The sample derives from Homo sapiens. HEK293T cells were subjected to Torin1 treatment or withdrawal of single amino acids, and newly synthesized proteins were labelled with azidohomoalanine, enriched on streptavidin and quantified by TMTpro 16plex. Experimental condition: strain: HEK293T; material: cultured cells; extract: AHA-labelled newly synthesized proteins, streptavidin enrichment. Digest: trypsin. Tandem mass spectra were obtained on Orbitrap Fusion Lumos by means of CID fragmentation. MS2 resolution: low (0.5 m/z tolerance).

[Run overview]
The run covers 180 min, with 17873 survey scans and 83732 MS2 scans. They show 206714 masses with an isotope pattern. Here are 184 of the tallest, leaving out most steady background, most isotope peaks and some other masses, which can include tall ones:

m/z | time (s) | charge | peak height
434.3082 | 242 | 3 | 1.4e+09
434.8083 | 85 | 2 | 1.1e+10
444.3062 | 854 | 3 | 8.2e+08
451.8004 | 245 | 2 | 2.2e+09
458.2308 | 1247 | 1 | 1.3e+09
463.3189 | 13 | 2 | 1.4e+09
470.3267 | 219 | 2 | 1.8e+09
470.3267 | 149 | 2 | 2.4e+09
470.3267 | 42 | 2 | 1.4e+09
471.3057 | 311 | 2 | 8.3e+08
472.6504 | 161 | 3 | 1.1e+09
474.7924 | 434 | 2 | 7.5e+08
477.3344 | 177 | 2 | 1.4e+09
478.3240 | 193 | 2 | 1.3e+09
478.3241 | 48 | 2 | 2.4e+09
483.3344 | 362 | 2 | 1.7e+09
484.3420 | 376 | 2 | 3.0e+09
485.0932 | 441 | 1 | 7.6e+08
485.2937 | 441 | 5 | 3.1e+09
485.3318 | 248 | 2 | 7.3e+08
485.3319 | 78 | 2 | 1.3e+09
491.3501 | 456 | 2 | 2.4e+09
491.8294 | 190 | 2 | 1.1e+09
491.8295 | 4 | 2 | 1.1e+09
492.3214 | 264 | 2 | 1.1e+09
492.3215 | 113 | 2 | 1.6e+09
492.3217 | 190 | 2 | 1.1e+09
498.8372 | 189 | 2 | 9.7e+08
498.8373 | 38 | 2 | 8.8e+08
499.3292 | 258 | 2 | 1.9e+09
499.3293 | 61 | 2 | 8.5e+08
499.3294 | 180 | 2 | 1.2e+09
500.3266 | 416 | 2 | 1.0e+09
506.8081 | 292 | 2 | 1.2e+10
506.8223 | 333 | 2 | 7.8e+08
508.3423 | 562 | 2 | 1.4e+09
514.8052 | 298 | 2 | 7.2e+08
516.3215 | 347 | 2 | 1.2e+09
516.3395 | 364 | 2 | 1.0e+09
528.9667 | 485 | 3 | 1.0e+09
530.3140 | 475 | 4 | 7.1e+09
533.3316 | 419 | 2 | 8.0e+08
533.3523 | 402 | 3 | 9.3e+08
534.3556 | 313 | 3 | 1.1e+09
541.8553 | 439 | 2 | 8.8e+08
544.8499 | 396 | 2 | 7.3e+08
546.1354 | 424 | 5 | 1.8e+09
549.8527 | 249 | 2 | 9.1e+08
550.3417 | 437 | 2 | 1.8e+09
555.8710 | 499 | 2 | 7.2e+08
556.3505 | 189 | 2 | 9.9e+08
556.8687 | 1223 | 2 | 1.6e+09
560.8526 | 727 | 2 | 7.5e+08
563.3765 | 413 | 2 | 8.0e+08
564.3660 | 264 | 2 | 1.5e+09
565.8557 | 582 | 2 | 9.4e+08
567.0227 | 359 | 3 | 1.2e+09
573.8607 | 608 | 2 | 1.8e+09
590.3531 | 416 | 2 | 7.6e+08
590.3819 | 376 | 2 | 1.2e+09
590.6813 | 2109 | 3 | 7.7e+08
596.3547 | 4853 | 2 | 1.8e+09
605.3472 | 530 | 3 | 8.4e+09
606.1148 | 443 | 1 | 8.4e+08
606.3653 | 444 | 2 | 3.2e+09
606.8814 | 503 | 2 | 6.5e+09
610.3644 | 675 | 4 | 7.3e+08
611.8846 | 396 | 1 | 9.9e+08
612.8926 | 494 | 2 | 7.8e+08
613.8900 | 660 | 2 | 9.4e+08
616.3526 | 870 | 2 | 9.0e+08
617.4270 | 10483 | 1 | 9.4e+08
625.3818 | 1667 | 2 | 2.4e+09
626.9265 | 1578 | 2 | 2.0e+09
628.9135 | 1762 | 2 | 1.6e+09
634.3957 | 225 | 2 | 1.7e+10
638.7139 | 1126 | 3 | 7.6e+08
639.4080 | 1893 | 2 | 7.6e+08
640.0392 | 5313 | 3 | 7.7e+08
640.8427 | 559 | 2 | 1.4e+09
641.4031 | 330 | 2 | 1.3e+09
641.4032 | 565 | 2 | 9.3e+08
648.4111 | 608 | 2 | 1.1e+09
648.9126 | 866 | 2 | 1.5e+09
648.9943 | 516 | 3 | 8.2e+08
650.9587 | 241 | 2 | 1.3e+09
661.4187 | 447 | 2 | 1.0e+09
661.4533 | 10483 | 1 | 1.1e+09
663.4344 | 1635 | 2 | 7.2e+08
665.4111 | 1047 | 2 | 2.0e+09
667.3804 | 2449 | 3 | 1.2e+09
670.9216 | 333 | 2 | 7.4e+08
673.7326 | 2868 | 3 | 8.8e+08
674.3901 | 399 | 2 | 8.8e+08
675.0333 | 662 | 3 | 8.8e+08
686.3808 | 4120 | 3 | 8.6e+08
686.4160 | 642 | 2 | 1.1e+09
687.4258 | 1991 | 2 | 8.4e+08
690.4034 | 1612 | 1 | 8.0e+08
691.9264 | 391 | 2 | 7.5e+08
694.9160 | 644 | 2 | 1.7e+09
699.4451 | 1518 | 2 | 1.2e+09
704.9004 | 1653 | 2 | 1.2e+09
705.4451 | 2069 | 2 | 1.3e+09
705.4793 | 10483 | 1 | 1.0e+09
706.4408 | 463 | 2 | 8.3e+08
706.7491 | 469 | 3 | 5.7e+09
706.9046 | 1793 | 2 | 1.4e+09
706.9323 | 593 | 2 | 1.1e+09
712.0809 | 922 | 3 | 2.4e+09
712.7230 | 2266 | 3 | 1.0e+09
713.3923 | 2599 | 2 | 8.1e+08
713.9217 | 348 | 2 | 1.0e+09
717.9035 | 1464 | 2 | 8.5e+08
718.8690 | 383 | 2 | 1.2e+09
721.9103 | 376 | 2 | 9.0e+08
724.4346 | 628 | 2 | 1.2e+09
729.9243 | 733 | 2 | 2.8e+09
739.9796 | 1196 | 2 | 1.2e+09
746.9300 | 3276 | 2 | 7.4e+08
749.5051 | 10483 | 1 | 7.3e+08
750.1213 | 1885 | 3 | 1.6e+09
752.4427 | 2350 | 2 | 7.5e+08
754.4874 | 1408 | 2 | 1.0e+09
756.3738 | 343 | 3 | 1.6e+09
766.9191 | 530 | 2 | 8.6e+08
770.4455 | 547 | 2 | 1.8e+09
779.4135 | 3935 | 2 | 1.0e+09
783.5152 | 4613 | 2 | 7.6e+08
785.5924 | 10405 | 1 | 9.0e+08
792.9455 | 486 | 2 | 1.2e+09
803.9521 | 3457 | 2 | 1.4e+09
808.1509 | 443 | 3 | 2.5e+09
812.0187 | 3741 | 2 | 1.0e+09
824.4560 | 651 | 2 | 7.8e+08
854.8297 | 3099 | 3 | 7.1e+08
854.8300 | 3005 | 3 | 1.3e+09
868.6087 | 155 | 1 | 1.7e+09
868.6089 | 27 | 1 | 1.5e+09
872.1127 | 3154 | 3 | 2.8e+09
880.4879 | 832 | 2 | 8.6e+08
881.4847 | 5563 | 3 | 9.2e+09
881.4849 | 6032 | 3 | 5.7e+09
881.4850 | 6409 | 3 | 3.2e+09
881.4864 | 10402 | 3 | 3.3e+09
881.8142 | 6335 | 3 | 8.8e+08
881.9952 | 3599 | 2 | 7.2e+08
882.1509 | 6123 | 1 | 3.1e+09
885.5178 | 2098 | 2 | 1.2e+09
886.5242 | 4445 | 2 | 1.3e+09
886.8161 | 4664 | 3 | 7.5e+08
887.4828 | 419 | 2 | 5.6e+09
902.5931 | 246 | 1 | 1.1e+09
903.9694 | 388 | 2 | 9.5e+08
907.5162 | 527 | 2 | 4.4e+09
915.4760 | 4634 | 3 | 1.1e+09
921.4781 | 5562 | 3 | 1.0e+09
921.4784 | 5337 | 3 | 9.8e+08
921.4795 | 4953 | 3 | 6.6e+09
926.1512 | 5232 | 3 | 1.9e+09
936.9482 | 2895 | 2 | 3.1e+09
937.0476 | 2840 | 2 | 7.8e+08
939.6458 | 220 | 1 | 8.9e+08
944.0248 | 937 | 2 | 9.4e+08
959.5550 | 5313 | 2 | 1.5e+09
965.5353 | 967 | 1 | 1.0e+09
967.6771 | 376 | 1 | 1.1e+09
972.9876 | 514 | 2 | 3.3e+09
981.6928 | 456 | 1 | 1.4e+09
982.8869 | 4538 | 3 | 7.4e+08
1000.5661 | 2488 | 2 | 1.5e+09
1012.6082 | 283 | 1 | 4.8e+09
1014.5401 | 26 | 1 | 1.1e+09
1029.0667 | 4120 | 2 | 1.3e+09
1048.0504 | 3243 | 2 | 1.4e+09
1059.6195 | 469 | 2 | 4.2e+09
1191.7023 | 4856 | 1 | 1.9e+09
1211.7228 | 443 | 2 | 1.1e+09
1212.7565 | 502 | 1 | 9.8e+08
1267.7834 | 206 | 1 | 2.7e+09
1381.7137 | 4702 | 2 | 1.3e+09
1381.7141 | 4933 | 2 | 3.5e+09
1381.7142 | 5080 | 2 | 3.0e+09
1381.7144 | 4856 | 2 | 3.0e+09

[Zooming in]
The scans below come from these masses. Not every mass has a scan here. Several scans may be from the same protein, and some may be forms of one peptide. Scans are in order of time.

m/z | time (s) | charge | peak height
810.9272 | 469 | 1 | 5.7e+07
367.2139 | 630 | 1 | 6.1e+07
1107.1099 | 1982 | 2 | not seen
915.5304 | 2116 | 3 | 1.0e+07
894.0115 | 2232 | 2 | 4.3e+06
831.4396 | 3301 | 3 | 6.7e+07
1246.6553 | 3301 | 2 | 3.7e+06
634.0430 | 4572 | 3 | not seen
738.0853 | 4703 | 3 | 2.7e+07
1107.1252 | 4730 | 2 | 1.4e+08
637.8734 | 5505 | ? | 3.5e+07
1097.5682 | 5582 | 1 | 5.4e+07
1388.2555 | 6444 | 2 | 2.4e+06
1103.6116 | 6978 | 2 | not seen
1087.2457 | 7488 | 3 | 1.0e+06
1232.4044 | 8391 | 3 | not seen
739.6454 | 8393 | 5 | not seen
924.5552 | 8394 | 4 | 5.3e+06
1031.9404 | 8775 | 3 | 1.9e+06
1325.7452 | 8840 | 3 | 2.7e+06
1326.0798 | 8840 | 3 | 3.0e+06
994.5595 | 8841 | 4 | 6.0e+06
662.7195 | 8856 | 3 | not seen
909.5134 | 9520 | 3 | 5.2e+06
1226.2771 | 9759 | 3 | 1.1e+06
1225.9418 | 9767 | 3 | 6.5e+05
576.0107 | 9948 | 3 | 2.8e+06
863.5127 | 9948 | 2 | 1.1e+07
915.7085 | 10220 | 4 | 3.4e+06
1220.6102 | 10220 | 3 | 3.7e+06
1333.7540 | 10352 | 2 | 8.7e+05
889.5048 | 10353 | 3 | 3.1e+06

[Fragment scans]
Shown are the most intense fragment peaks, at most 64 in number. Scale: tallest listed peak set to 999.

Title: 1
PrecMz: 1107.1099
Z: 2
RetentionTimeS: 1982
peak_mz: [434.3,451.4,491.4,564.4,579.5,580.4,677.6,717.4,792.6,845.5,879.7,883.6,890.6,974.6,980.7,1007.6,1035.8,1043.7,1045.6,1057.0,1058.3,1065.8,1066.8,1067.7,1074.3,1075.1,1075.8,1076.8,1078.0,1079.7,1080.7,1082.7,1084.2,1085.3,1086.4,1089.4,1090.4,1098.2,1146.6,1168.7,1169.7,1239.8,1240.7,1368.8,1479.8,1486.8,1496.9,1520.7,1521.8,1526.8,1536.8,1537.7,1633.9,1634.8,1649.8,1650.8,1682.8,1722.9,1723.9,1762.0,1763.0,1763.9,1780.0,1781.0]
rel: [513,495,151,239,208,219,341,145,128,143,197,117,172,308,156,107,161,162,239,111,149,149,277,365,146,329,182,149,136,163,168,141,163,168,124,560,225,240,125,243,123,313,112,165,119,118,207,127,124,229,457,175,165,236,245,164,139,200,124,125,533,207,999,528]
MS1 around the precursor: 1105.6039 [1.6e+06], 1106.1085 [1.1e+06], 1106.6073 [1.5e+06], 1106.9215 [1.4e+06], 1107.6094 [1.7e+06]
Suggested sequence: (+304.21)-EPSVQEATSTSDILK(+304.21)
How sure: 99%
Alternative assignments: n/a
Protein: Serine/arginine repetitive matrix protein 1 (SRRM1, Q8IYB3)
Assignments: 451.4 -> y1, 564.4 -> y2, 677.6 -> y3, 792.6 -> y4, 879.7 -> y5, 980.7 -> y6, 1067.7 -> y7, 1168.7 -> y8, 1239.8 -> y9, 1368.8 -> y10, 1496.9 -> y11, 1682.8 -> y13, 1780.0 -> y14, 890.6 -> y14²⁺, 434.3 -> b1, 717.4 -> b4, 845.5 -> b5, 974.6 -> b6, 1045.6 -> b7, 1146.6 -> b8, 1536.8 -> b12, 1649.8 -> b13, 1763.0 -> b14, 1479.8 -> y11-NH3, 1762.0 -> y14-H2O, 1098.2 -> prec-H2O²⁺, 1169.7 -> y8 iso1, 1240.7 -> y9 iso1, 1537.7 -> b12 iso1, 1650.8 -> b13 iso1, 1763.9 -> b14 iso1, 1781.0 -> y14 iso1

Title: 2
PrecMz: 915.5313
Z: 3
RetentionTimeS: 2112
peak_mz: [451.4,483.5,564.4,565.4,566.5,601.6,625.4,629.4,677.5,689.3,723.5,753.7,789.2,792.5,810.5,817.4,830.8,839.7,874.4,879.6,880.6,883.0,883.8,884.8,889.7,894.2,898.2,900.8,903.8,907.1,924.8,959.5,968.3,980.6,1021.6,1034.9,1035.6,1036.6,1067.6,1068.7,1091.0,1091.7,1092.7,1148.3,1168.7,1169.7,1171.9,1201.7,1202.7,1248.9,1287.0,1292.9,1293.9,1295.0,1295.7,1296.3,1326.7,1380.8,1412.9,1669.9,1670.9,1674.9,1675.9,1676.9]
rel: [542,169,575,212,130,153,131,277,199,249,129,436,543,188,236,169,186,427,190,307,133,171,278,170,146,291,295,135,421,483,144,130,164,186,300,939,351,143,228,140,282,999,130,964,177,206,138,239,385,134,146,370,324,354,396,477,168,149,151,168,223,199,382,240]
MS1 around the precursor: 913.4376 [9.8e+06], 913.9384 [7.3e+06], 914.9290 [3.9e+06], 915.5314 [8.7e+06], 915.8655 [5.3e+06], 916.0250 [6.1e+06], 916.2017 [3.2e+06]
Compared with scan 1, the neutral mass is about 531.37 Da heavier. The peaks in common include scan 1's y1, y2, y3, y4, y5, y6, y7 and y8. Shifted by that mass: scan 1's b4 to 1248.9 (b6 here).
Suggested sequence: (+304.21)-VK(+304.21)EPSVQEATSTSDILK(+304.21)
How sure: 99%
Alternative assignments: n/a
Protein: Serine/arginine repetitive matrix protein 1 (SRRM1, Q8IYB3)
Assignments: 451.4 -> y1, 564.4 -> y2, 677.5 -> y3, 792.5 -> y4, 879.6 -> y5, 980.6 -> y6, 1067.6 -> y7, 1168.7 -> y8, 483.5 -> b3²⁺, 1248.9 -> b6, 689.3 -> b7²⁺, 753.7 -> b8²⁺, 789.2 -> b9²⁺, 839.7 -> b10²⁺, 883.0 -> b11²⁺, 1034.9 -> b14²⁺, 1091.0 -> b15²⁺, 924.8 -> b12-H2O²⁺, 968.3 -> b13-H2O²⁺, 565.4 -> y2 iso1, 880.6 -> y5 iso1, 1068.7 -> y7 iso1

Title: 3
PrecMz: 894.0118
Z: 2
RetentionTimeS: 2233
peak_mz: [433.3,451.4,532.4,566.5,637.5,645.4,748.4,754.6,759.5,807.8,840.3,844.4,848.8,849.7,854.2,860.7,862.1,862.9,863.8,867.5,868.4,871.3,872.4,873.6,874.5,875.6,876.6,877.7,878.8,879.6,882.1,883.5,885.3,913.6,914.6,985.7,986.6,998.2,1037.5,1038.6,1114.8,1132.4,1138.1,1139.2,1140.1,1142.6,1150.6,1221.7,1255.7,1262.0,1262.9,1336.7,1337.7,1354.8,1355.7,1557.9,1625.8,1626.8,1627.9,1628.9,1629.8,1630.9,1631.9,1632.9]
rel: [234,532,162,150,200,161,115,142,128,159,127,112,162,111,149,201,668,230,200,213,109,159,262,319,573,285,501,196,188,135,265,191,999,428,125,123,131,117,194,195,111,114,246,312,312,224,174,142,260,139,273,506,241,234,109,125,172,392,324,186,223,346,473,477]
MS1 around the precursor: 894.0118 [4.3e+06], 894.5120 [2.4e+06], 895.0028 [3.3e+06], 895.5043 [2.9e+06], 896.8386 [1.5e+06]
Suggested sequence: (+304.21)-QVLNDYLADK(+304.21)
How sure: 99%
Alternative assignments: n/a
Protein: Elongation factor 1-beta (EEF1B2, P24534)
Assignments: 451.4 -> y1, 566.5 -> y2, 637.5 -> y3, 913.6 -> y5, 1142.6 -> y7, 1255.7 -> y8, 1354.8 -> y9, 433.3 -> b1, 532.4 -> b2, 645.4 -> b3, 759.5 -> b4, 874.5 -> b5, 1037.5 -> b6, 1150.6 -> b7, 1221.7 -> b8, 1336.7 -> b9, 885.3 -> prec-H2O²⁺, 875.6 -> b5 iso1, 914.6 -> y5 iso1, 1355.7 -> y9 iso1

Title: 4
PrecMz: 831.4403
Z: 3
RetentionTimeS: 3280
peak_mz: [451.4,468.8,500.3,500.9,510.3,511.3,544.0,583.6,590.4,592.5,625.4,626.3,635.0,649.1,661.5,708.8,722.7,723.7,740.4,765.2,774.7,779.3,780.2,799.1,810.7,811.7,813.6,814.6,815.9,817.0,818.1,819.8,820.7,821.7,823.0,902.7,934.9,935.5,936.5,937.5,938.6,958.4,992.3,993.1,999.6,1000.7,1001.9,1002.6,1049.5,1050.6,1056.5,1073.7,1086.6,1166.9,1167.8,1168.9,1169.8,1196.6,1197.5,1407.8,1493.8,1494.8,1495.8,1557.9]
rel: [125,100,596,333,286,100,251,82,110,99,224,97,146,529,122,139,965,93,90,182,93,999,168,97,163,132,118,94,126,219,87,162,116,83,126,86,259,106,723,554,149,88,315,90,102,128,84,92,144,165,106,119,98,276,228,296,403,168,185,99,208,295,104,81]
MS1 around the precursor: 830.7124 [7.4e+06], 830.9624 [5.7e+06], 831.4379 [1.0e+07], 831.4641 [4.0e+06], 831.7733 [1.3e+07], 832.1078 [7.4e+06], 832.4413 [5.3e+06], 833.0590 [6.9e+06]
Suggested sequence: (+304.21)-RPTPQDSPIFLPVDDTSFR
How sure: 99%
Alternative assignments: n/a
Protein: Fatty acid synthase (FASN, P49327)
Assignments: 510.3 -> y4, 625.4 -> y5, 740.4 -> y6, 936.5 -> y8, 468.8 -> y8²⁺, 1049.5 -> y9, 1196.6 -> y10, 1493.8 -> y13, 999.6 -> b6, 500.3 -> b6²⁺, 1086.6 -> b7, 544.0 -> b7²⁺, 592.5 -> b8²⁺, 649.1 -> b9²⁺, 722.7 -> b10²⁺, 779.3 -> b11²⁺, 934.9 -> b14²⁺, 992.3 -> b15²⁺, 511.3 -> y4 iso1, 626.3 -> y5 iso1, 937.5 -> y8 iso1

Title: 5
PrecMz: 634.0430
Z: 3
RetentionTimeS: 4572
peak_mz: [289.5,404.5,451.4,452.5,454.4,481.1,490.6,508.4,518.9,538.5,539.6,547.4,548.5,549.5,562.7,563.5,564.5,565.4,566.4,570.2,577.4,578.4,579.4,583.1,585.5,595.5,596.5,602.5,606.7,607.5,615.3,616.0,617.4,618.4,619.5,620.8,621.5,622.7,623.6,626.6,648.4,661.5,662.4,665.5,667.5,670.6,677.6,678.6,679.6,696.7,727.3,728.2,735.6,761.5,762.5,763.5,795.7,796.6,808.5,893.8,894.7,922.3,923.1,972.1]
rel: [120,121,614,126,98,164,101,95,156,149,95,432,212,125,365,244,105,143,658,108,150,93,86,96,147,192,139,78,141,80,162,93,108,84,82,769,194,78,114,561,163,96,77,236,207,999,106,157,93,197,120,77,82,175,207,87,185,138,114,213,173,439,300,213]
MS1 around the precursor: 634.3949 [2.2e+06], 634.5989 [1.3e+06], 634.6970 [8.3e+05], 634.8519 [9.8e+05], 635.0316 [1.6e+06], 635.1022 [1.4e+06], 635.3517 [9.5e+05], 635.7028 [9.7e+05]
Suggested sequence: (+304.21)-EILLAM(+15.99)LMVDK(+304.21)
How sure: 35%
Alternative assignments: (+304.21)-EIIFRERNSK(+304.21) (20%)
Another sequence also explains some of the peaks.
Assignments for the leading candidate: 451.4 -> y1, 566.4 -> y2, 665.5 -> y3, 620.8 -> y8²⁺, 677.6 -> y9²⁺, 547.4 -> b2, 452.5 -> y1 iso1

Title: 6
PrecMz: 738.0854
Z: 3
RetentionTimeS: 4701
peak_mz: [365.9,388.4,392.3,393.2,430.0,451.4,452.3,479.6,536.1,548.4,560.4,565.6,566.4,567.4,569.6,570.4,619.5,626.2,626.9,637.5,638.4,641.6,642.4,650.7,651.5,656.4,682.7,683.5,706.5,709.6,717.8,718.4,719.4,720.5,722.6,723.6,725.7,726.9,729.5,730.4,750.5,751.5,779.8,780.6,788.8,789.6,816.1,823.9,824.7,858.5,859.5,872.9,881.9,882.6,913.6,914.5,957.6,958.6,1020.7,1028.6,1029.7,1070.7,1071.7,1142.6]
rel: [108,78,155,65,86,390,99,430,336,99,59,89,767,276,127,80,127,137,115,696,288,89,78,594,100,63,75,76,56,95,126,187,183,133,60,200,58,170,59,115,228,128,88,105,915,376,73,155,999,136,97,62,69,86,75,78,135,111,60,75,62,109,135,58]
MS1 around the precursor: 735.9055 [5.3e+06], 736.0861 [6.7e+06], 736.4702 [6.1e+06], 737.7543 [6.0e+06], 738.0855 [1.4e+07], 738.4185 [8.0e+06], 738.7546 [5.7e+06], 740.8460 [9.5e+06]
Against scan 3, the neutral mass is about 425.23 Da heavier. Recurring here: that scan's y1, y2, y3, y5 and y7. Moved by the same mass: scan 3's b1 to 858.5 (b6 here), b2 to 957.6 (b7 here), b3 to 1070.7 (b8 here).
Suggested sequence: (+304.21)-SPAGLQVLNDYLADK(+304.21)
How sure: 99%
Alternative assignments: n/a
Protein: Elongation factor 1-beta (EEF1B2, P24534)
Assignments: 451.4 -> y1, 566.4 -> y2, 637.5 -> y3, 750.5 -> y4, 913.6 -> y5, 1028.6 -> y6, 1142.6 -> y7, 392.3 -> b1, 560.4 -> b3, 730.4 -> b5, 858.5 -> b6, 957.6 -> b7, 479.6 -> b7²⁺, 1070.7 -> b8, 536.1 -> b8²⁺, 650.7 -> b10²⁺, 788.8 -> b12²⁺, 823.9 -> b13²⁺, 548.4 -> y2-H2O, 641.6 -> b10-H2O²⁺, 619.5 -> y8-H2O²⁺ or y3-H2O, 452.3 -> y1 iso1, 567.4 -> y2 iso1, 638.4 -> y3 iso1, 751.5 -> y4 iso1, 1029.7 -> y6 iso1

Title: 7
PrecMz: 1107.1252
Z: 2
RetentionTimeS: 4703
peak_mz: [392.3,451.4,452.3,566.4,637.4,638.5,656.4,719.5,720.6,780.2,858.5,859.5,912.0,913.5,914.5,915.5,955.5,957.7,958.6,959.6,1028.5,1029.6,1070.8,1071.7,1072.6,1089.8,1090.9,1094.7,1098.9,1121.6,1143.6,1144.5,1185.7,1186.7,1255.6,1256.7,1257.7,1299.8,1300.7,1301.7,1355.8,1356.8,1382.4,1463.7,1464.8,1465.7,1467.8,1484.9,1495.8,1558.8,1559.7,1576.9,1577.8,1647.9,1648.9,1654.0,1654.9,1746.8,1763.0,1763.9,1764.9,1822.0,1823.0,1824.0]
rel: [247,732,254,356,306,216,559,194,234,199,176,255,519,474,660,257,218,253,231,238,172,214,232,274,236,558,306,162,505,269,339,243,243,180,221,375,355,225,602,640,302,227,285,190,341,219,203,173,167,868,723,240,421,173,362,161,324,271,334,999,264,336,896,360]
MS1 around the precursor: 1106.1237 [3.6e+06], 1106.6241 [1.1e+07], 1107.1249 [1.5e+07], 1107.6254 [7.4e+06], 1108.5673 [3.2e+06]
Compared with scan 6, this peptide measures about 1.00 Da heavier. The peaks in common include scan 6's b6, b7, b8, y1, y2, y3, y5 and y6.
Suggested sequence: (+304.21)-SPAGLQVLN(+0.98)DYLADK(+304.21)
How sure: 98%
Alternative assignments: n/a
Protein: Elongation factor 1-beta (EEF1B2, P24534)
Assignments: 451.4 -> y1, 566.4 -> y2, 637.4 -> y3, 913.5 -> y5, 1028.5 -> y6, 1143.6 -> y7, 1256.7 -> y8, 1355.8 -> y9, 1654.0 -> y12, 1822.0 -> y14, 912.0 -> y14²⁺, 392.3 -> b1, 858.5 -> b6, 957.7 -> b7, 1070.8 -> b8, 1185.7 -> b9, 1300.7 -> b10, 1463.7 -> b11, 1576.9 -> b12, 1647.9 -> b13, 1763.0 -> b14, 1558.8 -> b12-H2O, 452.3 -> y1 iso1, 1144.5 -> y7 iso1, 1186.7 -> b9 iso1, 1257.7 -> y8 iso1, 1356.8 -> y9 iso1, 1559.7 -> b12-H2O iso1

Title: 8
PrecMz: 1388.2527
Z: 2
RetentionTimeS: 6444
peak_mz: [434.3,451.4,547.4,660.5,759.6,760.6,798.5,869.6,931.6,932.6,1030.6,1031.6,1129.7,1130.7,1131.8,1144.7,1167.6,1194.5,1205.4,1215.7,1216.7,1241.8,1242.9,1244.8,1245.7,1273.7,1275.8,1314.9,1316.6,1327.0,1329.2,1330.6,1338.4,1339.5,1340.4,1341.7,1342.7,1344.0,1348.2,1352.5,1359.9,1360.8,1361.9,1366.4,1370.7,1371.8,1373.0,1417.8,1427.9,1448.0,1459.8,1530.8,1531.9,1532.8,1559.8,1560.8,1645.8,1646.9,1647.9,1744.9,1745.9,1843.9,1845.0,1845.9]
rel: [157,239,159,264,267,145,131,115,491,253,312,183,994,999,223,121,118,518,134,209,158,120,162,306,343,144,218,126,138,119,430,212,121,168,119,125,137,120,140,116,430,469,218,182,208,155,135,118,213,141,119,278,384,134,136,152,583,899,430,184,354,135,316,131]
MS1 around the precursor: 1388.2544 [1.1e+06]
Suggested sequence: (+304.21)-EILVGDVGQTVDDPYATFVK(+304.21) isolated at M+1
How sure: 50%
Alternative assignments: (+304.21)-EILVGDVGQ(+0.98)TVDDPYATFVK(+304.21) (5%)
The 1 Da shift has two readings: isotope or deamidation.
Protein: Cofilin-1 (CFL1, P23528), if the peptide is right
Assignments for the leading candidate: 451.4 -> y1, 869.6 -> y5, 1129.7 -> y7, 1244.8 -> y8, 1359.9 -> y9, 1559.8 -> y11, 1744.9 -> y13, 1843.9 -> y14, 434.3 -> b1, 547.4 -> b2, 660.5 -> b3, 759.6 -> b4, 931.6 -> b6, 1030.6 -> b7, 1215.7 -> b9, 1316.6 -> b10, 1530.8 -> b12, 1645.8 -> b13, 1341.7 -> y9-H2O, 1342.7 -> y9-NH3, 798.5 -> y4 or b5-H2O, 760.6 -> b4 iso1, 932.6 -> b6 iso1, 1031.6 -> b7 iso1, 1216.7 -> b9 iso1, 1560.8 -> y11 iso1

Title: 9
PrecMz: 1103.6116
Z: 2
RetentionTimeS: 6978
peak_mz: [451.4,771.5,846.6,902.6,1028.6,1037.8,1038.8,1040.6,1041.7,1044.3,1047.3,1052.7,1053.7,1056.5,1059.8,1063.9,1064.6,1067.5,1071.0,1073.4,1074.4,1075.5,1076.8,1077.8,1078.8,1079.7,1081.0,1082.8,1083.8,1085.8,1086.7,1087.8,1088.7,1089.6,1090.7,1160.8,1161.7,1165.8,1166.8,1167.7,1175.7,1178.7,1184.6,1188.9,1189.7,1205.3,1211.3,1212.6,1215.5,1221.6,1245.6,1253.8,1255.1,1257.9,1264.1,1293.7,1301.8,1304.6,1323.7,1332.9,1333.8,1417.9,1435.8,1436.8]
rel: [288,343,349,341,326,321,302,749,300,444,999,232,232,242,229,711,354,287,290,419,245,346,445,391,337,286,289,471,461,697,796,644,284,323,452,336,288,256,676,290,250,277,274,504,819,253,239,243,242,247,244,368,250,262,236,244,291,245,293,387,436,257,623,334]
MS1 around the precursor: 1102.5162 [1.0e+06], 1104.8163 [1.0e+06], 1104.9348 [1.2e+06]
Suggested sequence: (+304.21)-FVGYPGDPVYWLGK(+304.21)
How sure: 60%
Alternative assignments: n/a
Protein: Anoctamin-6 (ANO6, Q4KMQ2), if the peptide is right
Assignments: 451.4 -> y1, 1166.8 -> y7, 1435.8 -> y10, 771.5 -> b4, 1040.6 -> b7, 1052.7 -> y6-NH3, 1417.9 -> y10-H2O, 1041.7 -> b7 iso1, 1167.7 -> y7 iso1, 1436.8 -> y10 iso1

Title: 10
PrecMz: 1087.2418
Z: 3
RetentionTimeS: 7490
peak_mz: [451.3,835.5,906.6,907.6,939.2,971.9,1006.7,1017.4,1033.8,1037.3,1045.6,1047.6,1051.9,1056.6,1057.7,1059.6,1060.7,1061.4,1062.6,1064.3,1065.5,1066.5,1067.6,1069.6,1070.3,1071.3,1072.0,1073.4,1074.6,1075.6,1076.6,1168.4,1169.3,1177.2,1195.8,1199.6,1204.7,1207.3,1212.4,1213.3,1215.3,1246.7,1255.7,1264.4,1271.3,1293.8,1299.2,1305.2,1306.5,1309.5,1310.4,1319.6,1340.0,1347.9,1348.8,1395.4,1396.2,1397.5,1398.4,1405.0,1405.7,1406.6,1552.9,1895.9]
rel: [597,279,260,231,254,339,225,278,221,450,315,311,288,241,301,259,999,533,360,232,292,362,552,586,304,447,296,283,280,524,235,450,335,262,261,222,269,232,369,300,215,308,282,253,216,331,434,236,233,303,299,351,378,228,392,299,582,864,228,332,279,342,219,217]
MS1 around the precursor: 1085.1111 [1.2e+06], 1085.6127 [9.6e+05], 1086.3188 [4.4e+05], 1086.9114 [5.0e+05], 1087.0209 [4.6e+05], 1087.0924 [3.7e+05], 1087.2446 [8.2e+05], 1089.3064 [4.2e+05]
Suggested sequence: unknown

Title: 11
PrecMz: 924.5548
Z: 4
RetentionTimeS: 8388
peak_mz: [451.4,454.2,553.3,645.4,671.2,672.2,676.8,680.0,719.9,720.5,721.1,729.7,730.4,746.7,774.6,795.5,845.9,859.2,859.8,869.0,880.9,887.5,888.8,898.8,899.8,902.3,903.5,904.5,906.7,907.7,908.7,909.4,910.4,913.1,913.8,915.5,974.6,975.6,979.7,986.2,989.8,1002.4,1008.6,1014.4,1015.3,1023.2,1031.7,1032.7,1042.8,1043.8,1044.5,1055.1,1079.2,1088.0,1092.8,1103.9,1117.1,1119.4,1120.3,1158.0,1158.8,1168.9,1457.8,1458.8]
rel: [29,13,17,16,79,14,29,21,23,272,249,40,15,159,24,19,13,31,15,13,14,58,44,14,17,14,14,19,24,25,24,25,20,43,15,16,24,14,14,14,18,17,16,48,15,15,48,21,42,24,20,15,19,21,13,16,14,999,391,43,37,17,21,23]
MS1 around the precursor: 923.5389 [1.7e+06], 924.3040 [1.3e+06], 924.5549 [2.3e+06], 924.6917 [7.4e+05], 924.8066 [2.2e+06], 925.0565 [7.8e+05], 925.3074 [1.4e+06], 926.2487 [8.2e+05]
Suggested sequence: (+304.21)-NLLEISGPETVPLPNVPSIALPSK(+304.21)PAK(+304.21) isolated at M+1
How sure: 95%
Alternative assignments: (+304.21)-NLLEISGPETVPLPN(+0.98)VPSIALPSK(+304.21)PAK(+304.21) (5%)
The 1 Da shift has two readings: isotope or deamidation.
Protein: Charged multivesicular body protein 4b (CHMP4B, Q9H444)
Assignments for the leading candidate: 451.4 -> y1, 859.2 -> y11²⁺, 676.8 -> y14³⁺, 1119.4 -> y16²⁺, 746.7 -> y16³⁺, 907.7 -> y21³⁺, 774.6 -> b4, 887.5 -> b5, 974.6 -> b6, 1031.7 -> b7, 1457.8 -> b11, 720.5 -> b11-H2O²⁺, 975.6 -> b6 iso1, 1032.7 -> b7 iso1, 1458.8 -> b11 iso1

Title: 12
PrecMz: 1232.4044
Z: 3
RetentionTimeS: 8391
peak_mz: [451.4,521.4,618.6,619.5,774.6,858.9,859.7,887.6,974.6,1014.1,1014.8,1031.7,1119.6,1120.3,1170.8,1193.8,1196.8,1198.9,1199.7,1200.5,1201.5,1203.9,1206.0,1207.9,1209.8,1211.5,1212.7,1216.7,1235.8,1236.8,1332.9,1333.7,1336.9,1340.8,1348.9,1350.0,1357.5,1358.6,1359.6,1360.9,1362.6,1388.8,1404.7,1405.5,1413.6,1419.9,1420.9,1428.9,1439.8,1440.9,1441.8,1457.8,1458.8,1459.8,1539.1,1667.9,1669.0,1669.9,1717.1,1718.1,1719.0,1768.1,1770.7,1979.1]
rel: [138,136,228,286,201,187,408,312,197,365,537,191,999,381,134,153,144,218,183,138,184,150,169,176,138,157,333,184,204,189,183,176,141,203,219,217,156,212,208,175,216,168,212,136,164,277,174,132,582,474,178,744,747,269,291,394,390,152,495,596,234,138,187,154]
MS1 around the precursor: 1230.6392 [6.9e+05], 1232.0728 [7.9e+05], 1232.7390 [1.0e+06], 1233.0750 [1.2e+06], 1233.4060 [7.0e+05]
Suggested sequence: (+304.21)-NLLEISGPETVPLPN(+0.98)VPSIALPSK(+304.21)PAK(+304.21)
How sure: 50%
Alternative assignments: (+304.21)-NLLEISGPETVPLPNVPSIALPSK(+304.21)PAK(+304.21) isolated at M+1 (35%)
The 1 Da shift has two readings: isotope or deamidation.
Protein: Charged multivesicular body protein 4b (CHMP4B, Q9H444)
Assignments for the leading candidate: 451.4 -> y1, 619.5 -> y3, 1235.8 -> y6, 618.6 -> y6²⁺, 1348.9 -> y7, 1419.9 -> y8, 1717.1 -> y11, 858.9 -> y11²⁺, 1014.8 -> y14²⁺, 1119.6 -> y16²⁺, 1332.9 -> y20²⁺, 1404.7 -> y22²⁺, 774.6 -> b4, 887.6 -> b5, 974.6 -> b6, 1031.7 -> b7, 1457.8 -> b11, 1667.9 -> b13, 1979.1 -> b16, 1539.1 -> b24²⁺, 1340.8 -> b10-H2O, 1439.8 -> b11-H2O, 1236.8 -> y6 iso1, 1350.0 -> y7 iso1, 1420.9 -> y8 iso1, 1440.9 -> b11-H2O iso1, 1458.8 -> b11 iso1, 1669.0 -> b13 iso1, 1718.1 -> y11 iso1

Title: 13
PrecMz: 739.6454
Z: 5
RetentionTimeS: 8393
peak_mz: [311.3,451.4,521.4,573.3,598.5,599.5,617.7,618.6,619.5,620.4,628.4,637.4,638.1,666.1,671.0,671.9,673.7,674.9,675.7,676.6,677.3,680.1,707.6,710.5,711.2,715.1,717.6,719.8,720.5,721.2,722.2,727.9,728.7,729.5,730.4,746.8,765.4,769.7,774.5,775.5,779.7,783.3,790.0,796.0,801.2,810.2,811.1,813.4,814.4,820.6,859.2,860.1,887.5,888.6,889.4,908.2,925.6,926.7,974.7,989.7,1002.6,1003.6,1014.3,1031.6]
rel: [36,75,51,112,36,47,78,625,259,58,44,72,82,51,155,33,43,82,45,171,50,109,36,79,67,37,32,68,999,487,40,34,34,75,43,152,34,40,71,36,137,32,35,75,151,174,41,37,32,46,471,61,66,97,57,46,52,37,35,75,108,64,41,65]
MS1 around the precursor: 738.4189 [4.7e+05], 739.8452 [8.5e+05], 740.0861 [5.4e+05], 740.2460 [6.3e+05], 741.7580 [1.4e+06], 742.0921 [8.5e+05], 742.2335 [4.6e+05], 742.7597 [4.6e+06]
Suggested sequence: (+304.21)-NLLEISGPETVPLPNVPSIALPSK(+304.21)PAK(+304.21)
How sure: 99%
Alternative assignments: n/a
Protein: Charged multivesicular body protein 4b (CHMP4B, Q9H444)
Assignments: 451.4 -> y1, 618.6 -> y6²⁺, 674.9 -> y7²⁺, 859.2 -> y11²⁺, 1014.3 -> y14²⁺, 676.6 -> y14³⁺, 746.8 -> y16³⁺, 779.7 -> y17³⁺, 888.6 -> y20³⁺, 774.5 -> b4, 887.5 -> b5, 974.7 -> b6, 1031.6 -> b7, 680.1 -> b10²⁺, 775.5 -> b4 iso1

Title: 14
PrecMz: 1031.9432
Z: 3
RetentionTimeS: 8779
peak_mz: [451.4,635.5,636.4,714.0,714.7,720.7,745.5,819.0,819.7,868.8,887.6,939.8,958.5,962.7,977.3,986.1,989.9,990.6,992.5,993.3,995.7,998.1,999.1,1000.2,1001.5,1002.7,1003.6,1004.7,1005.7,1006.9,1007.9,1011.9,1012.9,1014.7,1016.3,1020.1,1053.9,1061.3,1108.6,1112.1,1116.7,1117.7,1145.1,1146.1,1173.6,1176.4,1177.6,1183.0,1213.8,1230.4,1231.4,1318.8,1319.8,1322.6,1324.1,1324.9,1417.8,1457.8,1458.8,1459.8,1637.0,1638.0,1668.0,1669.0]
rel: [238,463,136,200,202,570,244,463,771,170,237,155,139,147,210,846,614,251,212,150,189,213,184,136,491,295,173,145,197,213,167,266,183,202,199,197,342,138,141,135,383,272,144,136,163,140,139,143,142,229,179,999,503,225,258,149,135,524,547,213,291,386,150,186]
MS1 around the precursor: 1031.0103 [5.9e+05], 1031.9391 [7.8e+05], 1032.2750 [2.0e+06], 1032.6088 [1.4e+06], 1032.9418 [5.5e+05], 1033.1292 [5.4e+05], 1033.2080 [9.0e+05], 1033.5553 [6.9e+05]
Relative to scan 13, this peptide measures about 600.38 Da lighter. The peaks in common include scan 13's b5 and y1. Shifted by that mass, divided by the ion's charge: scan 13's y14²⁺ to 714.0 (y11²⁺ here).
Suggested sequence: (+304.21)-NLLEISGPETVPLPNVPSIALPSK(+304.21)
How sure: 90%
Alternative assignments: n/a
Protein: Charged multivesicular body protein 4b (CHMP4B, Q9H444)
Assignments: 451.4 -> y1, 635.5 -> y3, 1116.7 -> y8, 714.0 -> y11²⁺, 1637.0 -> y13, 819.0 -> y13²⁺, 868.8 -> y14²⁺, 887.6 -> b5, 1457.8 -> b11, 1668.0 -> b13, 989.9 -> b16²⁺, 1173.6 -> b20²⁺, 1230.4 -> b21²⁺, 1014.7 -> b7-NH3, 636.4 -> y3 iso1, 1117.7 -> y8 iso1, 1458.8 -> b11 iso1, 1669.0 -> b13 iso1

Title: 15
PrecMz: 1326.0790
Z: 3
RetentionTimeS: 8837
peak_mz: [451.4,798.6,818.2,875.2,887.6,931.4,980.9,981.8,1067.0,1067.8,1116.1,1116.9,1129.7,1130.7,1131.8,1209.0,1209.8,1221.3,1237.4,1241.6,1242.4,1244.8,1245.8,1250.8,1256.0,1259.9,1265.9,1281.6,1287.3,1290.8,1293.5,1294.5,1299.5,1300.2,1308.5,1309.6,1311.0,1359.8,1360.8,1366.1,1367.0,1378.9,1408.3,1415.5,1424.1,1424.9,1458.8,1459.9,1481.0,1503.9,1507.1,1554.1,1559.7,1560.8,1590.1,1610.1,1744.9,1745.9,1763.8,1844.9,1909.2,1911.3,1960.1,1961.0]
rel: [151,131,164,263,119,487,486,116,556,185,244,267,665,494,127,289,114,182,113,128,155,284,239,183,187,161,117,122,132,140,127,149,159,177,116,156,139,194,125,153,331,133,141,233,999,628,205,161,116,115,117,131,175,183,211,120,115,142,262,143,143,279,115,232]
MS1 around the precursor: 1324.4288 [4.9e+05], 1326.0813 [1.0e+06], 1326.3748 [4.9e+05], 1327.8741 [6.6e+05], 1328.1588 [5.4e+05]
Suggested sequence: (+304.21)-NIILEEGK(+304.21)EILVGDVGQ(+0.98)TVDDPYATFVK(+304.21)
How sure: 35%
Alternative assignments: (+304.21)-NIILEEGK(+304.21)EILVGDVGQTVDDPYATFVK(+304.21) isolated at M+1 (15%)
The 1 Da shift has two readings: isotope or deamidation.
Protein: Cofilin-1 (CFL1, P23528), if the peptide is right
Assignments for the leading candidate: 451.4 -> y1, 798.6 -> y4, 1129.7 -> y7, 1244.8 -> y8, 1359.8 -> y9, 1458.8 -> y10, 1559.7 -> y11, 1745.9 -> y13, 1844.9 -> y14, 1960.1 -> y15, 1481.0 -> y22²⁺, 1610.1 -> y24²⁺, 887.6 -> b5, 818.2 -> b9²⁺, 931.4 -> b11²⁺, 1067.0 -> b14²⁺, 1116.1 -> b15²⁺, 1259.9 -> b18²⁺, 1309.6 -> b19²⁺, 1367.0 -> b20²⁺, 1424.1 -> b21²⁺, 1590.1 -> b24²⁺, 1763.8 -> b27²⁺, 1250.8 -> b18-H2O²⁺, 1415.5 -> b21-H2O²⁺, 980.9 -> y15²⁺ or b12²⁺, 1130.7 -> y7 iso1, 1245.8 -> y8 iso1, 1360.8 -> y9 iso1, 1459.9 -> y10 iso1, 1560.8 -> y11 iso1

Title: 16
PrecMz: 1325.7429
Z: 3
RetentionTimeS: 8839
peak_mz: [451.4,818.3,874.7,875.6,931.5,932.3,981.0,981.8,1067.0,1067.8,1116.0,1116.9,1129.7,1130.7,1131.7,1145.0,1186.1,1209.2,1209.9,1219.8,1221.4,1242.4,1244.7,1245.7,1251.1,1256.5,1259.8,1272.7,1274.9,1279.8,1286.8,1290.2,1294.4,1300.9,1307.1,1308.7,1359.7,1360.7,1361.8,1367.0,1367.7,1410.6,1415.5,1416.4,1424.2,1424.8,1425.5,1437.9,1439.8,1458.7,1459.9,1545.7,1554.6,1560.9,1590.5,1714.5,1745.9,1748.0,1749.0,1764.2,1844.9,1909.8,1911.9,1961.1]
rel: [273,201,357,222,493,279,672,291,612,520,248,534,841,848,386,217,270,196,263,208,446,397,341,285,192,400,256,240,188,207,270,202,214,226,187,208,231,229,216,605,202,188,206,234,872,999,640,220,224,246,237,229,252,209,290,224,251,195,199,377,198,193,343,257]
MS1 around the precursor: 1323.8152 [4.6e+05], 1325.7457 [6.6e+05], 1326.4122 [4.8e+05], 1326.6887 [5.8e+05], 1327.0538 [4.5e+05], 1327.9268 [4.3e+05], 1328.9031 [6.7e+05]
Suggested sequence: (+304.21)-NIILEEGK(+304.21)EILVGDVGQTVDDPYATFVK(+304.21)
How sure: 90%
Alternative assignments: n/a
Protein: Cofilin-1 (CFL1, P23528)
Assignments: 451.4 -> y1, 1129.7 -> y7, 1244.7 -> y8, 1359.7 -> y9, 1458.7 -> y10, 818.3 -> b9²⁺, 1748.0 -> b10, 874.7 -> b10²⁺, 931.5 -> b11²⁺, 981.0 -> b12²⁺, 1067.0 -> b14²⁺, 1145.0 -> b16²⁺, 1209.2 -> b17²⁺, 1308.7 -> b19²⁺, 1424.2 -> b21²⁺, 1245.7 -> y8 iso1, 1360.7 -> y9 iso1, 1749.0 -> b10 iso1

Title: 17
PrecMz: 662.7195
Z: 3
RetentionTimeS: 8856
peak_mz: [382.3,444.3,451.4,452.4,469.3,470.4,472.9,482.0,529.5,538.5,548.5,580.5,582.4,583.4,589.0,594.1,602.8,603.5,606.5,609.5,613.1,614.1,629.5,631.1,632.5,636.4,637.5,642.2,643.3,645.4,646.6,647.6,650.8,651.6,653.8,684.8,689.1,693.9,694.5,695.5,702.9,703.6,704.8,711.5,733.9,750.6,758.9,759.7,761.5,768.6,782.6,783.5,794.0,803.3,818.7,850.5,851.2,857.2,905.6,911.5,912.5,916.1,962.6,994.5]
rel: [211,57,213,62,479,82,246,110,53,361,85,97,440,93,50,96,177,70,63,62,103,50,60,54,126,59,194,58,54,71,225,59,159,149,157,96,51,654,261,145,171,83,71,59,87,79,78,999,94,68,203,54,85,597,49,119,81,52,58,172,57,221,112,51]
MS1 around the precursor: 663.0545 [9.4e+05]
Suggested sequence: (+304.21)-TLLEGSGLESIISIIH
How sure: 99%
Alternative assignments: n/a
Protein: Fatty acid synthase (FASN, P49327)
Assignments: 382.3 -> y3, 469.3 -> y4, 582.4 -> y5, 695.5 -> y6, 782.6 -> y7, 911.5 -> y8, 632.5 -> b3, 761.5 -> b4, 818.7 -> b5, 905.6 -> b6, 962.6 -> b7, 538.5 -> b8²⁺, 602.8 -> b9²⁺, 646.6 -> b10²⁺, 702.9 -> b11²⁺, 759.7 -> b12²⁺, 803.3 -> b13²⁺, 916.1 -> b15²⁺, 594.1 -> b9-H2O²⁺, 637.5 -> b10-H2O²⁺, 693.9 -> b11-H2O²⁺, 794.0 -> b13-H2O²⁺, 470.4 -> y4 iso1, 583.4 -> y5 iso1, 783.5 -> y7 iso1, 912.5 -> y8 iso1

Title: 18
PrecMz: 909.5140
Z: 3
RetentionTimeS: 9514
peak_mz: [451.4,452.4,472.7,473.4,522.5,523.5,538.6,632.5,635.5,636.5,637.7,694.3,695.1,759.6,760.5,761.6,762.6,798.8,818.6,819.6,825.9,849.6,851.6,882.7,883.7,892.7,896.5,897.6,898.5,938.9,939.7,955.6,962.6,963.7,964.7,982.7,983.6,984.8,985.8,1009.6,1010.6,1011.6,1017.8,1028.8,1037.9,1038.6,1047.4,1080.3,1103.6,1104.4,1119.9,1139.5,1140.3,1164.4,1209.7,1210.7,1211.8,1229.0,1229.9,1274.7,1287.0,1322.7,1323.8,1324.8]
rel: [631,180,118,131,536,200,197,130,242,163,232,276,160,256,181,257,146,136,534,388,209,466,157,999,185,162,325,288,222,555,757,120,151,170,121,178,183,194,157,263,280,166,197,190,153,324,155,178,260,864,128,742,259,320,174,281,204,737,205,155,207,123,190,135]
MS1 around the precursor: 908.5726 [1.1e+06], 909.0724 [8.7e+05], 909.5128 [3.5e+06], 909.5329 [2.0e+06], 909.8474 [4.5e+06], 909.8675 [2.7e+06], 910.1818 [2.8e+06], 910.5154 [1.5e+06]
Relative to scan 17, the neutral mass is about 740.38 Da heavier. Recurring here: that scan's b3, b4, b5 and b7.
Suggested sequence: (+304.21)-TLLEGSGLESIISIIHSSLAEPR
How sure: 99%
Alternative assignments: n/a
Protein: Fatty acid synthase (FASN, P49327)
Assignments: 896.5 -> y8, 1009.6 -> y9, 983.6 -> y19²⁺, 632.5 -> b3, 761.6 -> b4, 818.6 -> b5, 962.6 -> b7, 984.8 -> b16²⁺, 759.6 -> y7 or b12²⁺, 762.6 -> b4 iso1

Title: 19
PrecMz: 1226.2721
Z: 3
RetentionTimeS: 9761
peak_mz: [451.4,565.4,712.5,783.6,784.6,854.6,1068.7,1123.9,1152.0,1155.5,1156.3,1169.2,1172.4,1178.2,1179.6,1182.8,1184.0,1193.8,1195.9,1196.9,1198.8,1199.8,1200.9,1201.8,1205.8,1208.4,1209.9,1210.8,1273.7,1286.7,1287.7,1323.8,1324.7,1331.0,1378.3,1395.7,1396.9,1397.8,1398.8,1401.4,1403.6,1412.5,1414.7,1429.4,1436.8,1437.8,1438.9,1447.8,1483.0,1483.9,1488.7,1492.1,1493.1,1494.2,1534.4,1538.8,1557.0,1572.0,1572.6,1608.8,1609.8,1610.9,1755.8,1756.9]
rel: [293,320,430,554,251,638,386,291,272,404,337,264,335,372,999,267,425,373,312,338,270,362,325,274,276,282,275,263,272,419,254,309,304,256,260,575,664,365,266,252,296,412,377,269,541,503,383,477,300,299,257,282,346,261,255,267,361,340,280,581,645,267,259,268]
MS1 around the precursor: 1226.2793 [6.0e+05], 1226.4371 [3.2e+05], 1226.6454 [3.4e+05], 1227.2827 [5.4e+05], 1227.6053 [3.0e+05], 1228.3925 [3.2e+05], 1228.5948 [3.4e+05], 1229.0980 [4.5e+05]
Suggested sequence: (+304.21)-VGTDM(+15.99)LEEQ(+0.98)ITAFEDYVQSMDVAAFNK(+304.21)
How sure: 70%
Alternative assignments: (+304.21)-VGTDM(+15.99)LEEQITAFEDYVQSMDVAAFNK(+304.21) isolated at M+1 (10%)
The 1 Da shift has two readings: isotope or deamidation.
Protein: Elongation factor 1-beta (EEF1B2, P24534), if the peptide is right
Assignments for the leading candidate: 451.4 -> y1, 565.4 -> y2, 712.5 -> y3, 783.6 -> y4, 854.6 -> y5, 1068.7 -> y7, 1199.8 -> y8, 1286.7 -> y9, 1414.7 -> y10, 1608.8 -> y25²⁺, 1538.8 -> b11, 1609.8 -> b12, 1412.5 -> b22²⁺, 1447.8 -> b23²⁺, 1557.0 -> b25²⁺, 1182.8 -> y8-NH3, 784.6 -> y4 iso1, 1200.9 -> y8 iso1, 1287.7 -> y9 iso1, 1610.9 -> b12 iso1

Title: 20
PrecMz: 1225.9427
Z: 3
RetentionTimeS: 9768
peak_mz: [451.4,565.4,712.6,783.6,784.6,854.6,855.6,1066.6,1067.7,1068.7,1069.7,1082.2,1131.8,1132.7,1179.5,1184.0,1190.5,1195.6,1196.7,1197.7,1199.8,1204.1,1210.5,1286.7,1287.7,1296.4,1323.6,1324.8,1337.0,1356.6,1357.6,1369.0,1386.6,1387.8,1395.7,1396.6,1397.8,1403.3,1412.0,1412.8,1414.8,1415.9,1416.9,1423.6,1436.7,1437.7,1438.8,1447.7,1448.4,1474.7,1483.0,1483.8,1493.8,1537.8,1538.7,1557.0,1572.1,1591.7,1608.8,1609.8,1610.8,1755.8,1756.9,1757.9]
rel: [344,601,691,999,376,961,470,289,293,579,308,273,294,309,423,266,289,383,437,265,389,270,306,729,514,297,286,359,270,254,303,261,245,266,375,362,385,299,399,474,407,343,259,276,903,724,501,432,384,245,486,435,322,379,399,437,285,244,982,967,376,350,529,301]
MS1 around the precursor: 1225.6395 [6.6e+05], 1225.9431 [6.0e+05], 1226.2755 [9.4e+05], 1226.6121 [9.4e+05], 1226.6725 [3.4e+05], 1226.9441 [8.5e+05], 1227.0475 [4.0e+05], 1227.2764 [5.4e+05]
Suggested sequence: (+304.21)-VGTDM(+15.99)LEEQITAFEDYVQSMDVAAFNK(+304.21)
How sure: 99%
Alternative assignments: n/a
Protein: Elongation factor 1-beta (EEF1B2, P24534)
Assignments: 451.4 -> y1, 565.4 -> y2, 712.6 -> y3, 783.6 -> y4, 854.6 -> y5, 1068.7 -> y7, 1199.8 -> y8, 1286.7 -> y9, 1414.8 -> y10, 1066.6 -> b7, 1323.6 -> b9, 1436.7 -> b10, 1537.8 -> b11, 1082.2 -> b16²⁺, 1131.8 -> b17²⁺, 1412.0 -> b22²⁺, 1483.0 -> b24²⁺, 1195.6 -> b8 or b18²⁺, 784.6 -> y4 iso1, 855.6 -> y5 iso1, 1069.7 -> y7 iso1, 1287.7 -> y9 iso1, 1415.9 -> y10 iso1, 1437.7 -> b10 iso1, 1538.7 -> b11 iso1

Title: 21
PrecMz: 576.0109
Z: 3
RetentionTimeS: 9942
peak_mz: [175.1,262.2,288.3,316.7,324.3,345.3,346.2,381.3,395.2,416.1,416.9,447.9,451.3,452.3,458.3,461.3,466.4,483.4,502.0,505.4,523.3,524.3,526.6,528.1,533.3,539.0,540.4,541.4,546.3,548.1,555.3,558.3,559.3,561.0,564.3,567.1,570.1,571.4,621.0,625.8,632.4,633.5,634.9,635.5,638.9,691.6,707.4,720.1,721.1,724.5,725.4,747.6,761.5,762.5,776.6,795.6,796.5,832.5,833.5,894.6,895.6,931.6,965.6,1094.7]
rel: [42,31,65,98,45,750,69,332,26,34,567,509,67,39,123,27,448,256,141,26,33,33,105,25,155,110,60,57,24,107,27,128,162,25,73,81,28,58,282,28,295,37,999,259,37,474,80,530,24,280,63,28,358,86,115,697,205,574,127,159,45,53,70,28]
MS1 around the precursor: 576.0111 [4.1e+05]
Suggested sequence: (+304.21)-DLVEAVAH(+15.99)ILGIR
How sure: 90%
Alternative assignments: n/a
Protein: Fatty acid synthase (FASN, P49327)
Assignments: 175.1 -> y1, 288.3 -> y2, 345.3 -> y3, 458.3 -> y4, 571.4 -> y5, 724.5 -> y6, 795.6 -> y7, 894.6 -> y8, 447.9 -> y8²⁺, 965.6 -> y9, 483.4 -> y9²⁺, 1094.7 -> y10, 548.1 -> y10²⁺, 533.3 -> b2, 632.4 -> b3, 316.7 -> b3²⁺, 761.5 -> b4, 381.3 -> b4²⁺, 832.5 -> b5, 416.9 -> b5²⁺, 931.6 -> b6, 466.4 -> b6²⁺, 502.0 -> b7²⁺, 634.9 -> b9²⁺, 691.6 -> b10²⁺, 720.1 -> b11²⁺, 776.6 -> b12²⁺, 707.4 -> y6-NH3, 539.0 -> y10-H2O²⁺, 505.4 -> a2, 633.5 -> b3 iso1, 725.4 -> y6 iso1, 762.5 -> b4 iso1, 796.5 -> y7 iso1, 833.5 -> b5 iso1, 895.6 -> y8 iso1

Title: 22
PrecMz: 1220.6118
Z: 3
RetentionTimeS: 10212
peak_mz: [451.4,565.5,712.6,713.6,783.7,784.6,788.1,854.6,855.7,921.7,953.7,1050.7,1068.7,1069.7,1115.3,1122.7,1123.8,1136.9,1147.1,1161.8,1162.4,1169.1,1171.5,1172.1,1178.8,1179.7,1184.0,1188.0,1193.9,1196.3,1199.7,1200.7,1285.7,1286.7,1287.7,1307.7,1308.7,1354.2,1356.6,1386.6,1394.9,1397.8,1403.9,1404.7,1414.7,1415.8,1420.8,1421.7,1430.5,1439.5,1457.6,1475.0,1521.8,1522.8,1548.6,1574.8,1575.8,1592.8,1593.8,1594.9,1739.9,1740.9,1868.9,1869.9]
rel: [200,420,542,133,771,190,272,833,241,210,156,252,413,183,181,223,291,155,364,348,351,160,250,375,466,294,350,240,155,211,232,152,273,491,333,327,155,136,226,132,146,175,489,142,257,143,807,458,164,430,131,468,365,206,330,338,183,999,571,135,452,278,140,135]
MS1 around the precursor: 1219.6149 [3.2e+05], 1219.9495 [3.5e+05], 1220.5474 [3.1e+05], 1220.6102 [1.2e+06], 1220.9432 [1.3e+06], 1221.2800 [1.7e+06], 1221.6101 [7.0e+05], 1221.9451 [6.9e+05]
Against scan 20, the neutral mass is about 15.99 Da lighter. The peaks in common include scan 20's y2, y3, y4, y5, y7, y8, y9 and y10. Shifted by that mass, divided by the ion's charge: that scan's b9 to 1307.7, b10 to 1420.8, b11 to 1521.8, b17²⁺ to 1123.8, b22²⁺ to 1403.9.
Suggested sequence: (+304.21)-VGTDMLEEQITAFEDYVQSMDVAAFNK(+304.21)
How sure: 99%
Alternative assignments: n/a
Protein: Elongation factor 1-beta (EEF1B2, P24534)
Assignments: 451.4 -> y1, 565.5 -> y2, 712.6 -> y3, 783.7 -> y4, 854.6 -> y5, 953.7 -> y6, 1068.7 -> y7, 1199.7 -> y8, 1286.7 -> y9, 1414.7 -> y10, 921.7 -> b6, 1307.7 -> b9, 1420.8 -> b10, 1521.8 -> b11, 1592.8 -> b12, 1739.9 -> b13, 1868.9 -> b14, 1123.8 -> b17²⁺, 1188.0 -> b18²⁺, 1354.2 -> b21²⁺, 1403.9 -> b22²⁺, 1439.5 -> b23²⁺, 1475.0 -> b24²⁺, 1548.6 -> b25²⁺, 1397.8 -> y10-NH3, 1574.8 -> b12-H2O, 1178.8 -> b18-H2O²⁺, 1394.9 -> b22-H2O²⁺, 1430.5 -> b23-H2O²⁺, 1050.7 -> b7 or y7-H2O, 713.6 -> y3 iso1, 784.6 -> y4 iso1, 855.7 -> y5 iso1, 1069.7 -> y7 iso1, 1200.7 -> y8 iso1, 1287.7 -> y9 iso1, 1308.7 -> b9 iso1, 1415.8 -> y10 iso1, 1421.7 -> b10 iso1, 1522.8 -> b11 iso1, 1575.8 -> b12-H2O iso1, 1593.8 -> b12 iso1, 1740.9 -> b13 iso1, 1869.9 -> b14 iso1

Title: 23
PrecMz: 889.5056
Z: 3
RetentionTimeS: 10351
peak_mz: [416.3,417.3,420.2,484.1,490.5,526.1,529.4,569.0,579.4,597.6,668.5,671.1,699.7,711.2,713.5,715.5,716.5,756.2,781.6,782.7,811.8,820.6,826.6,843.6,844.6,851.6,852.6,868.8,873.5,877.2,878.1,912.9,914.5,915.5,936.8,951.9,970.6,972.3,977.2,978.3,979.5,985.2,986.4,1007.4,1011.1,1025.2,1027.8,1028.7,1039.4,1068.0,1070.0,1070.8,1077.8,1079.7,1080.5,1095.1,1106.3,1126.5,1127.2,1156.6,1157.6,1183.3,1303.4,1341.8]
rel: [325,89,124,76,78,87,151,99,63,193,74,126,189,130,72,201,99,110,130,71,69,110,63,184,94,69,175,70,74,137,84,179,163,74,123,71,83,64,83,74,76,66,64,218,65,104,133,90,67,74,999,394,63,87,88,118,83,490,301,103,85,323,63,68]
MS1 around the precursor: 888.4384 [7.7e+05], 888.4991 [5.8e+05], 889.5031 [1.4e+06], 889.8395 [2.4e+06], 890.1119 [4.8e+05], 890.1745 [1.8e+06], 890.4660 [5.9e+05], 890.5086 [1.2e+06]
Suggested sequence: (+304.21)-SYIIAGGLGGFGLELAQWLIQR
How sure: 99%
Alternative assignments: n/a
Protein: Fatty acid synthase (FASN, P49327)
Assignments: 416.3 -> y3, 529.4 -> y4, 715.5 -> y5, 843.6 -> y6, 914.5 -> y7, 1027.8 -> y8, 1156.6 -> y9, 668.5 -> b3, 781.6 -> b4, 852.6 -> b5, 1079.7 -> b8, 569.0 -> b9²⁺, 597.6 -> b10²⁺, 671.1 -> b11²⁺, 699.7 -> b12²⁺, 756.2 -> b13²⁺, 820.6 -> b14²⁺, 877.2 -> b15²⁺, 912.9 -> b16²⁺, 1070.0 -> b18²⁺, 1126.5 -> b19²⁺, 826.6 -> y6-NH3, 417.3 -> y3 iso1, 716.5 -> y5 iso1, 782.7 -> b4 iso1, 844.6 -> y6 iso1, 915.5 -> y7 iso1, 1028.7 -> y8 iso1, 1157.6 -> y9 iso1

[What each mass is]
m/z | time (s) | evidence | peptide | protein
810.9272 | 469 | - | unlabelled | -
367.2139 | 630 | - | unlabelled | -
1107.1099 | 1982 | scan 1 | (+304.21)-EPSVQEATSTSDILK(+304.21) | SRRM1
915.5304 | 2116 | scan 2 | (+304.21)-VK(+304.21)EPSVQEATSTSDILK(+304.21) | SRRM1
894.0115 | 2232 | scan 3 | (+304.21)-QVLNDYLADK(+304.21) | EEF1B2
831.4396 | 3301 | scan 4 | (+304.21)-RPTPQDSPIFLPVDDTSFR | FASN
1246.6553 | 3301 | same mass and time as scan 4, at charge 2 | (+304.21)-RPTPQDSPIFLPVDDTSFR | FASN
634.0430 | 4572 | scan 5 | (+304.21)-EILLAM(+15.99)LMVDK(+304.21) (only a guess) | -
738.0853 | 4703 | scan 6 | (+304.21)-SPAGLQVLNDYLADK(+304.21) | EEF1B2
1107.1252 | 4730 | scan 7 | (+304.21)-SPAGLQVLN(+0.98)DYLADK(+304.21) | EEF1B2
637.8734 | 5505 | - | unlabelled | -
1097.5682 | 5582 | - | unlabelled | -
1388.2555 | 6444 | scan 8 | (+304.21)-EILVGDVGQTVDDPYATFVK(+304.21) isolated at M+1 (only a guess) | CFL1, if the peptide is right
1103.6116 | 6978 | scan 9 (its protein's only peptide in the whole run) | (+304.21)-FVGYPGDPVYWLGK(+304.21) (uncertain) | ANO6, if the peptide is right (rests on one peptide)
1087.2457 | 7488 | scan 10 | unlabelled | -
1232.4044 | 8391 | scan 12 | (+304.21)-NLLEISGPETVPLPN(+0.98)VPSIALPSK(+304.21)PAK(+304.21) (uncertain) | CHMP4B
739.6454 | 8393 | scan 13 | (+304.21)-NLLEISGPETVPLPNVPSIALPSK(+304.21)PAK(+304.21) | CHMP4B
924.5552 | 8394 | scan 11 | (+304.21)-NLLEISGPETVPLPNVPSIALPSK(+304.21)PAK(+304.21) isolated at M+1 | CHMP4B
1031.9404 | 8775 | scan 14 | (+304.21)-NLLEISGPETVPLPNVPSIALPSK(+304.21) | CHMP4B
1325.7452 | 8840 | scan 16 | (+304.21)-NIILEEGK(+304.21)EILVGDVGQTVDDPYATFVK(+304.21) | CFL1
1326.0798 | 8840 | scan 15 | (+304.21)-NIILEEGK(+304.21)EILVGDVGQ(+0.98)TVDDPYATFVK(+304.21) (only a guess) | CFL1, if the peptide is right
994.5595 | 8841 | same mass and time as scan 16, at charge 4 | (+304.21)-NIILEEGK(+304.21)EILVGDVGQTVDDPYATFVK(+304.21) | CFL1
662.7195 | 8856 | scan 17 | (+304.21)-TLLEGSGLESIISIIH | FASN
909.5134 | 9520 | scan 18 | (+304.21)-TLLEGSGLESIISIIHSSLAEPR | FASN
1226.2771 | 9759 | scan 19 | (+304.21)-VGTDM(+15.99)LEEQ(+0.98)ITAFEDYVQSMDVAAFNK(+304.21) (uncertain) | EEF1B2, if the peptide is right
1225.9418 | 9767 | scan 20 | (+304.21)-VGTDM(+15.99)LEEQITAFEDYVQSMDVAAFNK(+304.21) | EEF1B2
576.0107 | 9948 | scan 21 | (+304.21)-DLVEAVAH(+15.99)ILGIR | FASN
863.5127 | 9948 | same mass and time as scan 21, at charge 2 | (+304.21)-DLVEAVAH(+15.99)ILGIR | FASN
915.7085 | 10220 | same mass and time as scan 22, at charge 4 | (+304.21)-VGTDMLEEQITAFEDYVQSMDVAAFNK(+304.21) | EEF1B2
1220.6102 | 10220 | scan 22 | (+304.21)-VGTDMLEEQITAFEDYVQSMDVAAFNK(+304.21) | EEF1B2
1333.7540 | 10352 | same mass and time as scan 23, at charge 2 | (+304.21)-SYIIAGGLGGFGLELAQWLIQR | FASN
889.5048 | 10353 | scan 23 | (+304.21)-SYIIAGGLGGFGLELAQWLIQR | FASN

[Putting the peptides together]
- Scans 1 and 2: 2 peptides of Serine/arginine repetitive matrix protein 1 (SRRM1, Q8IYB3). These scans cover residues 230-246 of its 904 residues.
- Scans 3, 6, 7, 20 and 22: 3 peptides of Elongation factor 1-beta (EEF1B2, P24534). These scans cover residues 8-22 and 198-224 of its 225 residues. Scan 19 may belong here too.
- Scans 4, 17, 18, 21 and 23: 5 peptides of Fatty acid synthase (FASN, P49327). These scans cover residues 1405-1423, 1886-1907, 2126-2138 and 2483-2505 of its 2511 residues.
- Scans 11, 12, 13 and 14: 2 peptides of Charged multivesicular body protein 4b (CHMP4B, Q9H444). These scans cover residues 179-205 of its 224 residues.